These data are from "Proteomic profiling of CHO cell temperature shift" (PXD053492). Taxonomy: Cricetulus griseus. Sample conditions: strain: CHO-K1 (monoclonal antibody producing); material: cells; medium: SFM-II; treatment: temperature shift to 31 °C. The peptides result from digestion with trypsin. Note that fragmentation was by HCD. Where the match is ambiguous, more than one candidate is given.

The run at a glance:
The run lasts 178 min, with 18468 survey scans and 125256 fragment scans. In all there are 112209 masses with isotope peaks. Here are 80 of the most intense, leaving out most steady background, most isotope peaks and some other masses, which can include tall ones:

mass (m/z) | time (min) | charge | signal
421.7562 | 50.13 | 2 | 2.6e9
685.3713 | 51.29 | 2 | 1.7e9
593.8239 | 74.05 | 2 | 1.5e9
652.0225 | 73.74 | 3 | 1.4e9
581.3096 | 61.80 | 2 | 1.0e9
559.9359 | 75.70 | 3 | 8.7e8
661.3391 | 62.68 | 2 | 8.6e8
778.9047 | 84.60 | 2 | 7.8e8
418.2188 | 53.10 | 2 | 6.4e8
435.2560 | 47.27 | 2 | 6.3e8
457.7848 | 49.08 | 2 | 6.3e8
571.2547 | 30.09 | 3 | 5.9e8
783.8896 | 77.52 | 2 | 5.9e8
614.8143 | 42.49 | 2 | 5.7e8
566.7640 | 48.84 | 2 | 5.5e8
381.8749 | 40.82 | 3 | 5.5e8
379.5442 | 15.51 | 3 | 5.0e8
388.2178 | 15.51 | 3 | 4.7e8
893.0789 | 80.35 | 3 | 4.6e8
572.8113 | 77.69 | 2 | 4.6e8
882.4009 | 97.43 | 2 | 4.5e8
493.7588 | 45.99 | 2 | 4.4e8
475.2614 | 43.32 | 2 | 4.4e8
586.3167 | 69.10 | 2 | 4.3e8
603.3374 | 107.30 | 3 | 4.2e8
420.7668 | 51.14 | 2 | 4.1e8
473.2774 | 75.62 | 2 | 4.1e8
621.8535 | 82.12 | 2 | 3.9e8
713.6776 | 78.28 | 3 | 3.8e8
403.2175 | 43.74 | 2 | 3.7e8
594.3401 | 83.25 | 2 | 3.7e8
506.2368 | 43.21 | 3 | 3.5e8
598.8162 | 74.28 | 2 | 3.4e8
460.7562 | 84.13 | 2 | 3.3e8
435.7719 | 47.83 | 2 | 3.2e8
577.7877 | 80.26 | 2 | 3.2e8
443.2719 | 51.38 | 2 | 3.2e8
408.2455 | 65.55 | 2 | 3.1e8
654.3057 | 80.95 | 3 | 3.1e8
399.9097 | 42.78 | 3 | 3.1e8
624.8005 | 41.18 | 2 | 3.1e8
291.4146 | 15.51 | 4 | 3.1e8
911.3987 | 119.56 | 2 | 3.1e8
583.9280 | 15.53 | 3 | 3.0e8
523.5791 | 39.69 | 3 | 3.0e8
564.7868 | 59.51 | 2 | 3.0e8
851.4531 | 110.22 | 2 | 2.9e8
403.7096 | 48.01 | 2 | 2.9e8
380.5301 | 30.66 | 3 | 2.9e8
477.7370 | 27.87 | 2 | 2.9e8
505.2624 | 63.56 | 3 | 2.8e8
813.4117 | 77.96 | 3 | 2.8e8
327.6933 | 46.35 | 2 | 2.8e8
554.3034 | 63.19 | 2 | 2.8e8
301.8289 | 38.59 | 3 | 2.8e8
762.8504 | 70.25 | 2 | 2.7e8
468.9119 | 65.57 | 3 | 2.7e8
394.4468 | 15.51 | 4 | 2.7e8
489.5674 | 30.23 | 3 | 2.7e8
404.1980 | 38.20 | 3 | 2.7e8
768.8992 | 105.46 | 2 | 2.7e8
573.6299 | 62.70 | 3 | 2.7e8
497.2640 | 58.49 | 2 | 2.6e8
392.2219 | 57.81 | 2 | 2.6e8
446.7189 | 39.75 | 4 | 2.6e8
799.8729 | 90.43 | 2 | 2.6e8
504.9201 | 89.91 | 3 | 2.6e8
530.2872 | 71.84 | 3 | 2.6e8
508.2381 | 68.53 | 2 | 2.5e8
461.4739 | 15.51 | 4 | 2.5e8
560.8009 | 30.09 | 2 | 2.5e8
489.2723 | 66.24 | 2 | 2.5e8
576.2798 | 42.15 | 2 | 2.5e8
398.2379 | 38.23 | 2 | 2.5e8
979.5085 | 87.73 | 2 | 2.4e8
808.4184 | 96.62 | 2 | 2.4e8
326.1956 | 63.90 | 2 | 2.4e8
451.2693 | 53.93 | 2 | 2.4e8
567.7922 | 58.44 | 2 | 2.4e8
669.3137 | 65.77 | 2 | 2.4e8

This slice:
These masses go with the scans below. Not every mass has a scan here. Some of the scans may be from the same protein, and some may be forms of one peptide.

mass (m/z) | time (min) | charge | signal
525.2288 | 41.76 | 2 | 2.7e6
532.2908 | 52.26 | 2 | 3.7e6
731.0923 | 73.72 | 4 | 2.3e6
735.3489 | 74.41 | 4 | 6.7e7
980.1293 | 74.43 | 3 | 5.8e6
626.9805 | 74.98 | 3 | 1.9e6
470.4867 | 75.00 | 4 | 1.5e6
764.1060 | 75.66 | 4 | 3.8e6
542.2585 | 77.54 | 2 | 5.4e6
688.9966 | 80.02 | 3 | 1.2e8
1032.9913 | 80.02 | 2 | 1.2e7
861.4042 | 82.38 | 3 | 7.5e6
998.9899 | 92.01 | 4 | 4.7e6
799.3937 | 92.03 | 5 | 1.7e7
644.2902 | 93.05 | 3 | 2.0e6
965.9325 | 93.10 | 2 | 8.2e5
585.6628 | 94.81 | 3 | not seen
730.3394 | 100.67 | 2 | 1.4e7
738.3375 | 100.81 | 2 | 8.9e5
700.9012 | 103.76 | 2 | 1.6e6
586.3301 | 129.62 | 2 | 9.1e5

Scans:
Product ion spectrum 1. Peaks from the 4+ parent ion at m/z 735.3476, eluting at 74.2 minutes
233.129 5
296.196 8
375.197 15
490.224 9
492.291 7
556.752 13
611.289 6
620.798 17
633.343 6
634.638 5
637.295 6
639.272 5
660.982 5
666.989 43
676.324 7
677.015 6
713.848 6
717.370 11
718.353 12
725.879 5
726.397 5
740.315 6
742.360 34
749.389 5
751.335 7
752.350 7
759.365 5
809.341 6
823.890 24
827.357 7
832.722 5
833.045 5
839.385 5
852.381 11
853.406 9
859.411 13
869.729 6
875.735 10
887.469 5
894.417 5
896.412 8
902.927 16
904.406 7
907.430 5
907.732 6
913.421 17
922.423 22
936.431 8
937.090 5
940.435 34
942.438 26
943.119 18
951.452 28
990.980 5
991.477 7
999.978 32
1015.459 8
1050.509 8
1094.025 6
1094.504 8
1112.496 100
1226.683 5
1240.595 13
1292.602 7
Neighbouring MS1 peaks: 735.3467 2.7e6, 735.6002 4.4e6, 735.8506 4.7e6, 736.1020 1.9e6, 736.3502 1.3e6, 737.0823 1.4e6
Assignment: LSLEGDHSTPPSAYGSVKPYTNFDAER
P(correct): 0.99
Protein: Annexin (Anxa2, A0A8C2QG32)
Labelled peaks: 296.196 is b3-H2O | 375.197 is y3 | 490.224 is y4 | 556.752 is y9++ | 611.289 is b12++ | 620.798 is y10++ | 634.638 is y17+++ | 637.295 is y5 | 666.989 is y18+++ | 713.848 is y12++ | 742.360 is y13++ | 751.335 is y6 | 752.350 is b7 | 823.890 is y14++ | 832.722 is y23+++ | 839.385 is b8 | 852.381 is y7 | 859.411 is y15++ | 875.735 is y24+++ | 894.417 is y16-NH3++ | 902.927 is y16++ | 913.421 is y25+++ | 922.423 is b9-H2O | 940.435 is b9 | 942.438 is y26+++ | 951.452 is y17++ | 990.980 is y18-H2O++ | 991.477 is y18-H2O++ iso1 | 999.978 is y18++ | 1050.509 is y19++ | 1094.025 is y20++ | 1112.496 is y9 | 1240.595 is y10 | 1292.602 is b13

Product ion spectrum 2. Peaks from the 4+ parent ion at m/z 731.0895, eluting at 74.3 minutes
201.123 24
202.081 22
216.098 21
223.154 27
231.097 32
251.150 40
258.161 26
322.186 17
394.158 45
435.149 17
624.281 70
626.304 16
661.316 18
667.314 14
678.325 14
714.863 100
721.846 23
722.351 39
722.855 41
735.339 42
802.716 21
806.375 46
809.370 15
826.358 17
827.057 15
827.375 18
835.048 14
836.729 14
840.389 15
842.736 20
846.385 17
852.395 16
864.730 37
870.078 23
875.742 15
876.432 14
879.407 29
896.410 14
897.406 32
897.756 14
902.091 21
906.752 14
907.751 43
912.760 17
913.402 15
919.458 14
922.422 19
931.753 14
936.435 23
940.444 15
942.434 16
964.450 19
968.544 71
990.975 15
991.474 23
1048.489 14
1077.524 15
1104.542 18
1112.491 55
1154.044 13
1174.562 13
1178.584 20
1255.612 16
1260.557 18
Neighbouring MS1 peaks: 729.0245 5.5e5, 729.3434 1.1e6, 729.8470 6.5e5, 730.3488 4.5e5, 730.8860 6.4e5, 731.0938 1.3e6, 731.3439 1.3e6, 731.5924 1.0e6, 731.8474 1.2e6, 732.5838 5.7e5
Assignment: unknown

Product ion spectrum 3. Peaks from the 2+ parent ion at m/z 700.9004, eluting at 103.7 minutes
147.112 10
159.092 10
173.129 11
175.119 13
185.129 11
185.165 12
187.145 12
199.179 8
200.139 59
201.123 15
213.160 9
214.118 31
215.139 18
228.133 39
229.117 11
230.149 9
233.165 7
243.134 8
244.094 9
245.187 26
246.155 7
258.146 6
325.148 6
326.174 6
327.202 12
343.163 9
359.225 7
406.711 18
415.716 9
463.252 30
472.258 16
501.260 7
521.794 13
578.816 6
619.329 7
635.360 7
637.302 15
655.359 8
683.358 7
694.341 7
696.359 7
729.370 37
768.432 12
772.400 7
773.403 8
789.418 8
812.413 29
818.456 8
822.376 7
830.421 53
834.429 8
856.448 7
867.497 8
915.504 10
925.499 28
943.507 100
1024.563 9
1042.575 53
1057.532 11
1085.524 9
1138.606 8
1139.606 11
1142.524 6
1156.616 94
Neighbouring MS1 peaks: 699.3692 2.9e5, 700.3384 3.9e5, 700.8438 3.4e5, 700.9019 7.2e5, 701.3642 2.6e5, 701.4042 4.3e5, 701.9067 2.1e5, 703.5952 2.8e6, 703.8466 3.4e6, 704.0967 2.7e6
Assignment: TKGVDEVTIVNIL
P(correct): 0.99
Protein: Annexin (Anxa2, A0A8C2QG32)
Labelled peaks: 173.129 is internal VT-CO | 185.165 is internal IV-CO | 187.145 is internal TI-CO | 200.139 is internal NI-CO | 201.123 is internal VT | 213.160 is internal IV | 214.118 is internal VN | 215.139 is internal TI | 228.133 is internal NI | 229.117 is internal EV | 230.149 is b2 | 245.187 is y2 | 327.202 is internal IVN | 359.225 is y3 | 406.711 is b8-H2O++ | 415.716 is b8++ | 463.252 is b9-H2O++ | 472.258 is b9++ | 501.260 is b5 | 521.794 is b10++ | 578.816 is b11++ | 635.360 is b12++ | 729.370 is b7 | 812.413 is b8-H2O | 830.421 is b8 | 925.499 is b9-H2O | 943.507 is b9 | 1024.563 is b10-H2O | 1042.575 is b10 | 1138.606 is b11-H2O | 1139.606 is b11-NH3 | 1156.616 is b11

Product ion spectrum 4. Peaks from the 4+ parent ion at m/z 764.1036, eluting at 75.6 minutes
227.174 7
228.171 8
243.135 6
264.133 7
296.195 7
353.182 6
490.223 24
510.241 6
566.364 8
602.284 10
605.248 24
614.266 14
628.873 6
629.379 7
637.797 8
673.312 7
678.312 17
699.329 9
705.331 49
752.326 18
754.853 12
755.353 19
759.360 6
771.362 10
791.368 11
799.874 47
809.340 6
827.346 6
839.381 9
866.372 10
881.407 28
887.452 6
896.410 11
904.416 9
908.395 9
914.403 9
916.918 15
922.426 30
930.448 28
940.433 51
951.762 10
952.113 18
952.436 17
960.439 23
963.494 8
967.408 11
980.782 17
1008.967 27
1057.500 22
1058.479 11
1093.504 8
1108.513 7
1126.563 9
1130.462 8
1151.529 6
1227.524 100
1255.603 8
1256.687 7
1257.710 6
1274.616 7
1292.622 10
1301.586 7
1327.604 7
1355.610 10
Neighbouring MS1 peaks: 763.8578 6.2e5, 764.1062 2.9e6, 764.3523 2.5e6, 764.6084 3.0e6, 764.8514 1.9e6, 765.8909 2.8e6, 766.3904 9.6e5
Against scan 1, this peptide measures about 115.02 Da heavier. Recurring here: scan 1's b8, b9 and b13. Shifted by that mass: scan 1's y3 to 490.223 (y4 here), y4 to 605.248 (y5 here), y5 to 752.326 (y6 here), y6 to 866.372 (y7 here), y7 to 967.408 (y8 here).
Assignment: LSLEGDHSTPPSAYGSVKPYTNFDAERD
P(correct): 0.99
Protein: Annexin (Anxa2, A0A8C2QG32)
Labelled peaks: 228.171 is internal VK | 243.135 is internal LE | 296.195 is b3-H2O | 353.182 is internal PPSA | 490.223 is y4 | 510.241 is b10-H2O++ | 602.284 is b12-H2O++ | 605.248 is y5 | 614.266 is y10++ | 637.797 is b13-H2O++ | 678.312 is y11++ | 705.331 is y19+++ | 752.326 is y6 | 771.362 is y13++ | 791.368 is b16-H2O++ | 799.874 is y14++ | 839.381 is b8 | 866.372 is y7 | 881.407 is y15++ | 916.918 is y16++ | 922.426 is b9-H2O | 940.433 is b9 | 951.762 is y26+++ | 960.439 is y17++ | 967.408 is y8 | 980.782 is y27+++ | 1008.967 is y18++ | 1057.500 is y19++ | 1130.462 is y9 | 1151.529 is y21++ | 1227.524 is y10 | 1292.622 is b13 | 1355.610 is y11

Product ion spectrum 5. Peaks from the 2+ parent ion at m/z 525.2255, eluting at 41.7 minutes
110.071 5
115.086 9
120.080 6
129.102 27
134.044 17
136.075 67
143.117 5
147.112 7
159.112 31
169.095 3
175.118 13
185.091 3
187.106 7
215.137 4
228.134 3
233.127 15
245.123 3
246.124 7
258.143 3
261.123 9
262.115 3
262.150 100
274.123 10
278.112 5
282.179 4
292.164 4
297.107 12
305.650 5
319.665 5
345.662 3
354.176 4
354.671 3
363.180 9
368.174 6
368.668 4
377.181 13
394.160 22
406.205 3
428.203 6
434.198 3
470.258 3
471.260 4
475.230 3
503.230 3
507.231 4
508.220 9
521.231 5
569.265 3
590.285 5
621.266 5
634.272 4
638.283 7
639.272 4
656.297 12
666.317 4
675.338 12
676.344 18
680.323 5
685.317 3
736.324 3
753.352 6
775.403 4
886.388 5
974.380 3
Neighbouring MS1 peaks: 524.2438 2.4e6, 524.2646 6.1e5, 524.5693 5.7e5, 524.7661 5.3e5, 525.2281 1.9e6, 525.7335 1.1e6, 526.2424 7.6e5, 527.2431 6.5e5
Assignment: YKNYSPYD
P(correct): 0.90
Protein: Annexin (Anxa2, A0A8C2QG32)
Labelled peaks: 134.044 is y1 | 136.075 is Y immonium | 292.164 is b2 | 297.107 is y2 | 368.174 is b6-H2O++ | 368.668 is b6-NH3++ | 377.181 is b6++ | 394.160 is y3 | 406.205 is b3 | 569.265 is b4 | 638.283 is b5-H2O | 639.272 is b5-NH3 | 656.297 is b5 | 736.324 is b6-NH3 | 753.352 is b6 | 886.388 is y7

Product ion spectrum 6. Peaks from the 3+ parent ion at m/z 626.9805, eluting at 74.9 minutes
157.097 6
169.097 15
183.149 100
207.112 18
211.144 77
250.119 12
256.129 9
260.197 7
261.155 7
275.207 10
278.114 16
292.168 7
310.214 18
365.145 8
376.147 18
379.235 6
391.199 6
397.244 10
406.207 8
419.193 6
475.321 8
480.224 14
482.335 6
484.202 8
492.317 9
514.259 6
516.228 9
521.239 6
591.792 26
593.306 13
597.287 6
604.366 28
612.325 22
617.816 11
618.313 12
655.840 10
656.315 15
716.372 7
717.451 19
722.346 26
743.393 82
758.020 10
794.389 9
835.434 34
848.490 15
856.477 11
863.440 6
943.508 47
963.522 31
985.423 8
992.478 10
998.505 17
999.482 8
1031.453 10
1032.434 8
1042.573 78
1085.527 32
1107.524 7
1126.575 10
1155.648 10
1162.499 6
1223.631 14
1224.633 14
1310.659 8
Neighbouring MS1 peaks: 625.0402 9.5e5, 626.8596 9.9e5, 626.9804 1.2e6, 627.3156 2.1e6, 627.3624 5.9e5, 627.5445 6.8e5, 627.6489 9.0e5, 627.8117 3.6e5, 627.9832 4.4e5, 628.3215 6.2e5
Compared with scan 5, the neutral mass is about 829.48 Da heavier. Shared peaks include that scan's b2 and b3. Moved by the same mass: scan 5's y1 to 963.522 (y8 here), y2 to 1126.575 (y9 here), y3 to 1223.631 (y10 here).
Assignment: YKNYSPYDMLESIKK
P(correct): 0.99
Protein: Annexin (Anxa2, A0A8C2QG32)
Labelled peaks: 275.207 is y2 | 292.168 is b2 | 365.145 is internal NYS | 406.207 is b3 | 475.321 is y4 | 516.228 is b8++ | 604.366 is y5 | 612.325 is y10++ | 655.840 is y11++ | 656.315 is b5 | 717.451 is y6 | 794.389 is y13++ | 848.490 is y7 | 963.522 is y8 | 1031.453 is b8 | 1126.575 is y9 | 1162.499 is b9 | 1223.631 is y10 | 1224.633 is y10 iso1 | 1310.659 is y11

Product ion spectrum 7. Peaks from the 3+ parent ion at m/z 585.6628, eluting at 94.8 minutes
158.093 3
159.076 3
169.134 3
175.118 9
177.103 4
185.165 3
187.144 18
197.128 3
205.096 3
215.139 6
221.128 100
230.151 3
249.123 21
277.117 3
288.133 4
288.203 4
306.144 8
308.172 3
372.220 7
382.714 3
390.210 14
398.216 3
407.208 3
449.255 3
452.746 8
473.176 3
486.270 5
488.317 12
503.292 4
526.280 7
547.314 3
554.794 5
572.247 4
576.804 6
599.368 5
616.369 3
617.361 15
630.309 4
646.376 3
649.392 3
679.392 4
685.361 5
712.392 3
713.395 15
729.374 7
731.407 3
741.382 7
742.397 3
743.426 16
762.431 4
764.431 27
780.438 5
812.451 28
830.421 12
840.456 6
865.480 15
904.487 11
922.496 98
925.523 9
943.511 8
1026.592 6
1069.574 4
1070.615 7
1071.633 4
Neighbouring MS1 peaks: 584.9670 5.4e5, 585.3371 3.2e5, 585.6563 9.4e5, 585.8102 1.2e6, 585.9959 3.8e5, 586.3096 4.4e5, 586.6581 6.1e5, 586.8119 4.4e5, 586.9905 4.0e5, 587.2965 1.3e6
Assignment: TKGVDEVTIVN(-nh3)ILTNR
P(correct): 0.40
Protein: Annexin (Anxa2, A0A8C2QG32), if the peptide is right
Labelled peaks: 158.093 is y1-NH3 | 175.118 is y1 | 230.151 is b2 | 390.210 is y3 | 398.216 is y7-NH3++ | 407.208 is b8-NH3++ | 486.270 is y4-NH3 | 503.292 is y4 | 616.369 is y5 | 630.309 is b6 | 685.361 is y12++ | 713.395 is y6 | 729.374 is b7 | 812.451 is y7 | 830.421 is b8 | 943.511 is b9 | 1026.592 is y9

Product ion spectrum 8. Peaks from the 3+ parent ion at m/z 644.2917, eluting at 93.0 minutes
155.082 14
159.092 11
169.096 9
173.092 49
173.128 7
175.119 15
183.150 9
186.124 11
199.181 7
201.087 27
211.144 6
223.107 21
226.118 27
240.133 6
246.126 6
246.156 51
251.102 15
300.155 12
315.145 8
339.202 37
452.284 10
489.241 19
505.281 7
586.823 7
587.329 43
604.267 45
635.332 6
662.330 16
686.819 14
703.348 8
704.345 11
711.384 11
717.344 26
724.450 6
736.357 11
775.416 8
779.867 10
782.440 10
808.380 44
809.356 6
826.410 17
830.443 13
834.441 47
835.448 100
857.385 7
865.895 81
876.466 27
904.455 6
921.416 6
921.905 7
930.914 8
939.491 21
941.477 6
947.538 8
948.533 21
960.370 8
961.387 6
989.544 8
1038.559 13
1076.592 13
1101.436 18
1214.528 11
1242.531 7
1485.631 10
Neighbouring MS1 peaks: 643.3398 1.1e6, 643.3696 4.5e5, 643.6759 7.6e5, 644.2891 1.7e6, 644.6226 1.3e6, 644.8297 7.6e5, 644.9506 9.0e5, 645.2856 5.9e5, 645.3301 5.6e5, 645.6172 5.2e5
Assignment: AEDGSVIDYELIDQDAR + a sodium ion in place of a proton (+21.982 Da) (site open)
P(correct): 0.90
Protein: Annexin (Anxa2, A0A8C2QG32)
Labelled peaks: 173.092 is a2 | 175.119 is y1 | 201.087 is b2 | 246.156 is y2 | 251.102 is internal ID(na) | 489.241 is y4 | 604.267 is y5 | 686.819 is y11++ | 736.357 is y12++ | 779.867 is y13++ | 808.380 is y14++ | 830.443 is y7 | 857.385 is y15-NH3++ | 865.895 is y15++ | 921.416 is y16-H2O++ | 921.905 is y16-NH3++ | 1101.436 is b10 | 1214.528 is b11 | 1242.531 is y10-NH3

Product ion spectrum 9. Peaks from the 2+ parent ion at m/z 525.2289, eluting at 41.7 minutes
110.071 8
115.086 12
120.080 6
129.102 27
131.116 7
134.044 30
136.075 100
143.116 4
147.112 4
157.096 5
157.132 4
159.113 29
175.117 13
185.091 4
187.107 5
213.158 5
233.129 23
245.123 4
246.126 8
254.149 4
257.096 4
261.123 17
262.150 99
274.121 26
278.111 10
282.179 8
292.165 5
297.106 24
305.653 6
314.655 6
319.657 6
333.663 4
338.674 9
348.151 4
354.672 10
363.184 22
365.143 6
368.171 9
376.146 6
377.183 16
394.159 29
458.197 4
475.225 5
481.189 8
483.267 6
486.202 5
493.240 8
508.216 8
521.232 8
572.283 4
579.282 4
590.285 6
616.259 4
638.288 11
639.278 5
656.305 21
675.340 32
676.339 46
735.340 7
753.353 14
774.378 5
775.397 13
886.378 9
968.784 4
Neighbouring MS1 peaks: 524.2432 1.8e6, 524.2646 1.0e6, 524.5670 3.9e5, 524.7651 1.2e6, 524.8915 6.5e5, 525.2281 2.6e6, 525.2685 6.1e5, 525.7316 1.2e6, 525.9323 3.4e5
Same precursor as scan 5 and at about the same time. The peaks in common include that scan's b2, b5, b6, b6++, y1, y2, y3 and y7.
Assignment: YKNYSPYD
P(correct): 0.99
Protein: Annexin (Anxa2, A0A8C2QG32)
Labelled peaks: 134.044 is y1 | 136.075 is Y immonium | 292.165 is b2 | 297.106 is y2 | 348.151 is internal YSP | 365.143 is internal NYS | 368.171 is b6-H2O++ | 376.146 is y3-H2O | 377.183 is b6++ | 394.159 is y3 | 481.189 is y4 | 493.240 is internal KNYS | 638.288 is b5-H2O | 639.278 is b5-NH3 | 656.305 is b5 | 735.340 is b6-H2O | 753.353 is b6 | 886.378 is y7

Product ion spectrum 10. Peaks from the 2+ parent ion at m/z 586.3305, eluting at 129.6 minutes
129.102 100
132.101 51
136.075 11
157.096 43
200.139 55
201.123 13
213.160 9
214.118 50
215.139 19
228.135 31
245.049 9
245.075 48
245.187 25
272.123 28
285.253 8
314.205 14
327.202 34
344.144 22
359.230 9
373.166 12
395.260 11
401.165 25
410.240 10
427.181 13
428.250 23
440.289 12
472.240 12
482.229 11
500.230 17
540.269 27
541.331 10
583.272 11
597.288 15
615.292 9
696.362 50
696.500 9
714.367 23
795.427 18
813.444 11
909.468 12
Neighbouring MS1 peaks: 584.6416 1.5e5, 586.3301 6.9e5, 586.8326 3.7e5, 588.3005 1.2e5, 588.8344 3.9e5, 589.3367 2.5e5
Relative to scan 3, the neutral mass is about 229.14 Da lighter. The peaks in common include scan 3's y2 and y3. Moved by the same mass: that scan's b5 to 272.123 (b3 here), b7 to 500.230 (b5 here), b9 to 714.367 (b7 here), b10 to 813.444 (b8 here).
Assignment: GVDEVTIVNIL
P(correct): 0.99
Protein: Annexin (Anxa2, A0A8C2QG32)
Labelled peaks: 129.102 is a2 | 132.101 is y1 | 157.096 is b2 | 200.139 is internal NI-CO | 201.123 is internal VT | 213.160 is internal IV | 214.118 is internal VN | 215.139 is internal TI | 228.135 is internal NI | 245.075 is internal DE | 245.187 is y2 | 272.123 is b3 | 314.205 is internal VTI | 327.202 is internal IVN | 344.144 is internal VDE | 359.230 is y3 | 401.165 is b4 | 428.250 is internal TIVN | 440.289 is y4-H2O | 472.240 is a5 | 482.229 is b5-H2O | 500.230 is b5 | 583.272 is b6-H2O | 696.362 is b7-H2O | 714.367 is b7 | 795.427 is b8-H2O | 813.444 is b8 | 909.468 is b9-H2O

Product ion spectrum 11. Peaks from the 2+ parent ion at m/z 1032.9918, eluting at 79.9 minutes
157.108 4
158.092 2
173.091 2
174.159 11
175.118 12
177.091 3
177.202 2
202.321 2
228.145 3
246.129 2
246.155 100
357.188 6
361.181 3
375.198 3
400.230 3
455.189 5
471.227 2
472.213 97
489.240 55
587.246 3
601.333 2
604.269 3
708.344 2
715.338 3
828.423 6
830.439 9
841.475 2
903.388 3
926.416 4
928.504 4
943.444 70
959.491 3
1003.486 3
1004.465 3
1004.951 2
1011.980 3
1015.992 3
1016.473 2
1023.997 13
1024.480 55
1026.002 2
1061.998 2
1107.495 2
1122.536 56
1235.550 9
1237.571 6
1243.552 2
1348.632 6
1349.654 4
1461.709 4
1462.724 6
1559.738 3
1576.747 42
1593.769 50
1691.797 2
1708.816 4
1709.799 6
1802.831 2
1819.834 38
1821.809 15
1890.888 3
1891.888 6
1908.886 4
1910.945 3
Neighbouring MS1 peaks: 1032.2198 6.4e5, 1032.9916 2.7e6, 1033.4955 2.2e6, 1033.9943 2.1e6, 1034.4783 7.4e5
Compared with scan 8, the neutral mass is about 134.12 Da heavier. Recurring here: that scan's y1, y2, y4, y5 and y7. Shifted by that mass: that scan's b10 to 1235.550 (b11 here), b11 to 1348.632 (b12 here).
Assignment: RAEDGSVIDYELIDQDAR
P(correct): 0.99
Protein: Annexin (Anxa2, A0A8C2QG32)
Labelled peaks: 157.108 is y1-H2O | 158.092 is y1-NH3 | 175.118 is y1 | 228.145 is b2 | 246.155 is y2 | 357.188 is b3 | 361.181 is y3 | 455.189 is b4-NH3 | 471.227 is y4-H2O | 472.213 is b4 | 489.240 is y4 | 587.246 is y5-NH3 | 604.269 is y5 | 715.338 is b7 | 828.423 is b8 | 830.439 is y7 | 926.416 is b9-NH3 | 943.444 is b9 | 959.491 is y8 | 1023.997 is precursor-H2O++ | 1024.480 is precursor-NH3++ | 1122.536 is y9 | 1235.550 is b11 | 1237.571 is y10 | 1348.632 is b12 | 1461.709 is b13 | 1462.724 is b13 iso1 | 1559.738 is b14-NH3 | 1576.747 is b14 | 1593.769 is y14 | 1691.797 is y15-NH3 | 1708.816 is y15 | 1802.831 is b16-NH3 | 1819.834 is b16 | 1890.888 is b17 | 1891.888 is b17 iso1 | 1908.886 is y17

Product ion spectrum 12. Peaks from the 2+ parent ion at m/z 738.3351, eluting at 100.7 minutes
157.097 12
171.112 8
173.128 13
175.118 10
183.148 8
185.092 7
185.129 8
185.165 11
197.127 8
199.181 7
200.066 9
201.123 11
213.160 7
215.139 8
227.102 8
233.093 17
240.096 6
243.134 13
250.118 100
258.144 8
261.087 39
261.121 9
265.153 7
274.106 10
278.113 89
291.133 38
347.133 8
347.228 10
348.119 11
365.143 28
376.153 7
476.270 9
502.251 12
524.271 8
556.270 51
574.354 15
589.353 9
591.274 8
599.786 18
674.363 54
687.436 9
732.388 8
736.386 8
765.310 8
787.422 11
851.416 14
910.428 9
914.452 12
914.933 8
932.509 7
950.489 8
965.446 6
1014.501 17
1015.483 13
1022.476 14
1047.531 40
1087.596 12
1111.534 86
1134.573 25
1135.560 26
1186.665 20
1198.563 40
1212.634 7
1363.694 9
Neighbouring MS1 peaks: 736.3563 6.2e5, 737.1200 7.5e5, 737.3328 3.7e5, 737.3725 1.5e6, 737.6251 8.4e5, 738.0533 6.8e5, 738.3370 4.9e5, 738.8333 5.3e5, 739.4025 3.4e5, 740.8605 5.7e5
Assignment: NYSPYDM(ox)LESIK
P(correct): 0.99
Protein: Annexin (Anxa2, A0A8C2QG32)
Labelled peaks: 157.097 is internal SP-CO | 173.128 is internal SI-CO | 185.092 is internal SP | 201.123 is internal SI | 215.139 is internal LE-CO | 243.134 is internal LE | 250.118 is a2 | 261.087 is b2-NH3 | 261.121 is internal PY | 278.113 is b2 | 347.133 is b3-H2O | 347.228 is y3 | 348.119 is b3-NH3 | 365.143 is b3 | 376.153 is internal DM(ox)L | 476.270 is y4 | 524.271 is y9-CH4SO++ | 556.270 is y9++ | 589.353 is y5 | 591.274 is y10-NH3++ | 599.786 is y10++ | 736.386 is y6 | 765.310 is internal PYDM(ox)LE | 787.422 is y7-CH4SO | 851.416 is y7 | 1047.531 is y9-CH4SO | 1111.534 is y9 | 1134.573 is y10-CH4SO | 1198.563 is y10

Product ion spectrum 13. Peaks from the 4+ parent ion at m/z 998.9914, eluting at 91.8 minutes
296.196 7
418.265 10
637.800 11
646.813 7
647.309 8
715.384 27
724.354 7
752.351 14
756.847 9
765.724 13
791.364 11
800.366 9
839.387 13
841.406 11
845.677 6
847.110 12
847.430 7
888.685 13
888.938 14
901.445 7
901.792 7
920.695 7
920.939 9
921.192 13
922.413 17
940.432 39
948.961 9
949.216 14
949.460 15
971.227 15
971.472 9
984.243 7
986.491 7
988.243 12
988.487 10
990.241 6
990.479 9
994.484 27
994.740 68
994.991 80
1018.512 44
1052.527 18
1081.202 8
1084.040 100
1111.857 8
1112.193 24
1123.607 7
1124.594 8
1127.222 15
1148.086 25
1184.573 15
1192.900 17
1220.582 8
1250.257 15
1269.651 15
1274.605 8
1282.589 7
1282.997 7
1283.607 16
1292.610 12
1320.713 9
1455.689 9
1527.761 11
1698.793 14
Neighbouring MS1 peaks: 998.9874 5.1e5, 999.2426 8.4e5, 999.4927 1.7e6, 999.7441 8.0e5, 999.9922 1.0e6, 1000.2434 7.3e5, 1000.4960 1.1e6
Compared with scan 4, this peptide measures about 939.55 Da heavier. Recurring here: scan 4's b8, b9 and b13. Shifted by that mass, divided by the ion's charge: that scan's y10++ to 1084.040 (y19++ here), y11++ to 1148.086 (y20++ here), y14++ to 1269.651 (y23++ here), y19+++ to 1018.512 (y28+++ here).
Assignment: LSLEGDHSTPPSAYGSVKPYTNFDAERDALNIETAVK
P(correct): 0.90
Protein: Annexin (Anxa2, A0A8C2QG32)
Labelled peaks: 296.196 is b3-H2O | 418.265 is y4 | 637.800 is b13-H2O++ | 646.813 is b13++ | 647.309 is b13++ iso1 | 715.384 is y13++ | 752.351 is b7 | 756.847 is b15++ | 765.724 is y20+++ | 791.364 is b16-H2O++ | 800.366 is b16++ | 839.387 is b8 | 920.695 is y34++++ | 920.939 is y34++++ iso1 | 921.192 is y34++++ iso2 | 922.413 is b9-H2O | 940.432 is b9 | 948.961 is y35++++ | 949.216 is y35++++ iso1 | 949.460 is y35++++ iso2 | 994.484 is precursor-H2O++++ | 994.740 is precursor-NH3++++ | 994.991 is precursor-NH3++++ iso1 | 1018.512 is y28+++ | 1081.202 is y30+++ | 1084.040 is y19++ | 1111.857 is b31+++ | 1112.193 is b31+++ iso1 | 1148.086 is y20++ | 1269.651 is y23++ | 1274.605 is b13-H2O | 1282.589 is b24++ | 1292.610 is b13 | 1455.689 is b14 | 1527.761 is y14-NH3 | 1698.793 is b17

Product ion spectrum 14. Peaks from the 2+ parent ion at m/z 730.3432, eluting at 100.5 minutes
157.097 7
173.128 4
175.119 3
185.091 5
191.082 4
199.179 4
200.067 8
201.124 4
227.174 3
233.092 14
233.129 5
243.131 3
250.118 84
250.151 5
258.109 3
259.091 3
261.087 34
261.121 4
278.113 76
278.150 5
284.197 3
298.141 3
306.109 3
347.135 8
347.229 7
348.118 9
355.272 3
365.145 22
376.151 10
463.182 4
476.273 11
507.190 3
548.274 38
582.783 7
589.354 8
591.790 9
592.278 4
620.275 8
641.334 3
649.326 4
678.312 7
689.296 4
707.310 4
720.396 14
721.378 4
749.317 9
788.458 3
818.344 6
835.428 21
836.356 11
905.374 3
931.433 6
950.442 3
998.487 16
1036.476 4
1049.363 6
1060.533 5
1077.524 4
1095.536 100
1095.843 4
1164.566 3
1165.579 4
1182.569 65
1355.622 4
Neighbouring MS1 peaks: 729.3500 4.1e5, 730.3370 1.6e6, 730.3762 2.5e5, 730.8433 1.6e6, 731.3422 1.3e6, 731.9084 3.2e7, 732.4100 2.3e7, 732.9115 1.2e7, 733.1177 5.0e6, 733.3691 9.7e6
Relative to scan 12, the neutral mass is about 15.98 Da lighter. Recurring here: that scan's b2, b3, y3, y4 and y5. Shifted by that mass, divided by the ion's charge: that scan's y6 to 720.396, y7 to 835.428, y9 to 1095.536, y9++ to 548.274, y10 to 1182.569.
Assignment: NYSPYDMLESIK
P(correct): 0.99
Protein: Annexin (Anxa2, A0A8C2QG32)
Labelled peaks: 157.097 is internal SP-CO | 173.128 is internal SI-CO | 185.091 is internal SP | 201.124 is internal SI | 233.129 is internal PY-CO | 250.118 is a2 | 261.087 is b2-NH3 | 261.121 is internal PY | 278.113 is b2 | 347.135 is b3-H2O | 347.229 is y3 | 348.118 is b3-NH3 | 365.145 is b3 | 376.151 is internal PYD | 463.182 is internal SPYD | 476.273 is y4 | 507.190 is internal PYDM | 548.274 is y9++ | 582.783 is y10-H2O++ | 589.354 is y5 | 591.790 is y10++ | 620.275 is internal PYDML | 720.396 is y6 | 749.317 is internal PYDMLE | 835.428 is y7 | 998.487 is y8 | 1077.524 is y9-H2O | 1095.536 is y9 | 1164.566 is y10-H2O | 1165.579 is y10-H2O iso1 | 1182.569 is y10

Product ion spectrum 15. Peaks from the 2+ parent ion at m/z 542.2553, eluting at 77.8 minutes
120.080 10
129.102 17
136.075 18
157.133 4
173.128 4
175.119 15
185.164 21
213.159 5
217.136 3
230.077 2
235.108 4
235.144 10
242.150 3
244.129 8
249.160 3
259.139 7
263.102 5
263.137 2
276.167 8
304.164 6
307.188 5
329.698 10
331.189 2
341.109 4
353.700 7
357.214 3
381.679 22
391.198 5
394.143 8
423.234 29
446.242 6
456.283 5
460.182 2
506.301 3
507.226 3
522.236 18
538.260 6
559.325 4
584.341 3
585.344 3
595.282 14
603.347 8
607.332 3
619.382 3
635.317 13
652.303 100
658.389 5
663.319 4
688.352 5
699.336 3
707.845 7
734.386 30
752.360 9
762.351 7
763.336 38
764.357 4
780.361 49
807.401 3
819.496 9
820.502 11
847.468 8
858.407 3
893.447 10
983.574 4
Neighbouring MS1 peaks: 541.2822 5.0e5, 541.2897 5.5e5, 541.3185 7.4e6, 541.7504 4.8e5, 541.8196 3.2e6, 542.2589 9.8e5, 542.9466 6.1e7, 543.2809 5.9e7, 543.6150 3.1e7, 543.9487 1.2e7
Assignment: no confident match

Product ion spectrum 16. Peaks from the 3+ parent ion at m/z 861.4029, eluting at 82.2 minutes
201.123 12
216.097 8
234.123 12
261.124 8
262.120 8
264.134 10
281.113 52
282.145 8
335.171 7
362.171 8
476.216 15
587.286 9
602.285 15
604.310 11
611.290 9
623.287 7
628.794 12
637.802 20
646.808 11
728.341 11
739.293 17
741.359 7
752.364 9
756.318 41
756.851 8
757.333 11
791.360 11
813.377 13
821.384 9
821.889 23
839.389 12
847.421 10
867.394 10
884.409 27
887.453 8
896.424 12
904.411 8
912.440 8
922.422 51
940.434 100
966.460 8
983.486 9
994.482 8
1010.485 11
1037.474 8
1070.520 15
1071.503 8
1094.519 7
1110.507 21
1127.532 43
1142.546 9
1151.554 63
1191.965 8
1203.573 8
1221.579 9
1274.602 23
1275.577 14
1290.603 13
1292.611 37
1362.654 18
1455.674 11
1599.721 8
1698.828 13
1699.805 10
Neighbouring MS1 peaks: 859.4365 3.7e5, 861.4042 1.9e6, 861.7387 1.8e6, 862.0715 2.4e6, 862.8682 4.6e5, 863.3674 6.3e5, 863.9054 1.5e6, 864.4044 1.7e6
Compared with scan 1, this peptide measures about 356.17 Da lighter. The peaks in common include scan 1's b7, b8, b9, b12++ and b13. Shifted by that mass, divided by the ion's charge: that scan's y5 to 281.113 (y2 here), y9 to 756.318 (y6 here), y10 to 884.409 (y7 here), y18++ to 821.889 (y15++ here).
Assignment: LSLEGDHSTPPSAYGSVKPYTNFD
P(correct): 0.99
Protein: Annexin (Anxa2, A0A8C2QG32)
Labelled peaks: 201.123 is b2 | 216.097 is internal TN | 234.123 is internal NF-CO | 261.124 is internal PY | 262.120 is internal NF | 264.134 is internal PPS-H2O | 281.113 is y2 | 282.145 is internal PPS | 362.171 is internal PYT | 476.216 is internal PYTN | 602.285 is b12-H2O++ | 611.290 is b12++ | 637.802 is b13-H2O++ | 646.808 is b13++ | 728.341 is b14++ | 739.293 is y6-NH3 | 752.364 is b7 | 756.318 is y6 | 756.851 is b15++ | 791.360 is b16-H2O++ | 813.377 is y15-NH3++ | 821.384 is b8-H2O | 821.889 is y15++ | 839.389 is b8 | 867.394 is y7-NH3 | 884.409 is y7 | 912.440 is a9 | 922.422 is b9-H2O | 940.434 is b9 | 966.460 is y8-NH3 | 983.486 is y8 | 1037.474 is b10 | 1070.520 is y9 | 1094.519 is b21++ | 1110.507 is y10-NH3 | 1127.532 is y10 | 1142.546 is b22-H2O++ | 1151.554 is b22++ | 1203.573 is b12-H2O | 1221.579 is b12 | 1274.602 is b13-H2O | 1290.603 is y11 | 1292.611 is b13 | 1455.674 is b14 | 1599.721 is b16

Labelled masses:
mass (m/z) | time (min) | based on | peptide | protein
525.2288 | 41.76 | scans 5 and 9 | YKNYSPYD | Anxa2
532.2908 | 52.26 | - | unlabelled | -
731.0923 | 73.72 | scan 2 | unlabelled | -
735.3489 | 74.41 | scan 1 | LSLEGDHSTPPSAYGSVKPYTNFDAER | Anxa2
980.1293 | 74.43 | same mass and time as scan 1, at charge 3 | LSLEGDHSTPPSAYGSVKPYTNFDAER | Anxa2
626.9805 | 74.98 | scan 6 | YKNYSPYDMLESIKK | Anxa2
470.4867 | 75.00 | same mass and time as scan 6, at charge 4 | YKNYSPYDMLESIKK | Anxa2
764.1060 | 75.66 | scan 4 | LSLEGDHSTPPSAYGSVKPYTNFDAERD | Anxa2
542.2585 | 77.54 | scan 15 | unlabelled | -
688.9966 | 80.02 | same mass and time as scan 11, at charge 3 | RAEDGSVIDYELIDQDAR | Anxa2
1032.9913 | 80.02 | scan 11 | RAEDGSVIDYELIDQDAR | Anxa2
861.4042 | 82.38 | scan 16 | LSLEGDHSTPPSAYGSVKPYTNFD | Anxa2
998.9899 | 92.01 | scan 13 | LSLEGDHSTPPSAYGSVKPYTNFDAERDALNIETAVK | Anxa2
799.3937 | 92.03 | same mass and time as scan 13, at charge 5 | LSLEGDHSTPPSAYGSVKPYTNFDAERDALNIETAVK | Anxa2
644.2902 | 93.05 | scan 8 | AEDGSVIDYELIDQDAR with a sodium ion in place of a proton (+21.982 Da) (unlocalised) | Anxa2
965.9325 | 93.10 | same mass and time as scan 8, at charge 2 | AEDGSVIDYELIDQDAR with a sodium ion in place of a proton (+21.982 Da) (unlocalised) | Anxa2
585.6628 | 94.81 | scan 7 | TKGVDEVTIVN(-nh3)ILTNR (only a guess) | Anxa2, if the peptide is right
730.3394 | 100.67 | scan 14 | NYSPYDMLESIK | Anxa2
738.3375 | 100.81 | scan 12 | NYSPYDM(ox)LESIK | Anxa2
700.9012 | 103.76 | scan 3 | TKGVDEVTIVNIL | Anxa2
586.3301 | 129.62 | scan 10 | GVDEVTIVNIL | Anxa2

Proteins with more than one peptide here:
- Scans 1, 3, 4, 5, 6, 8, 9, 10, 11, 12, 13, 14 and 16: 11 peptides of Annexin (Anxa2, A0A8C2QG32). These scans cover residues 11-60, 179-196 and 232-246 of its 339 residues. Scan 7 may belong here too.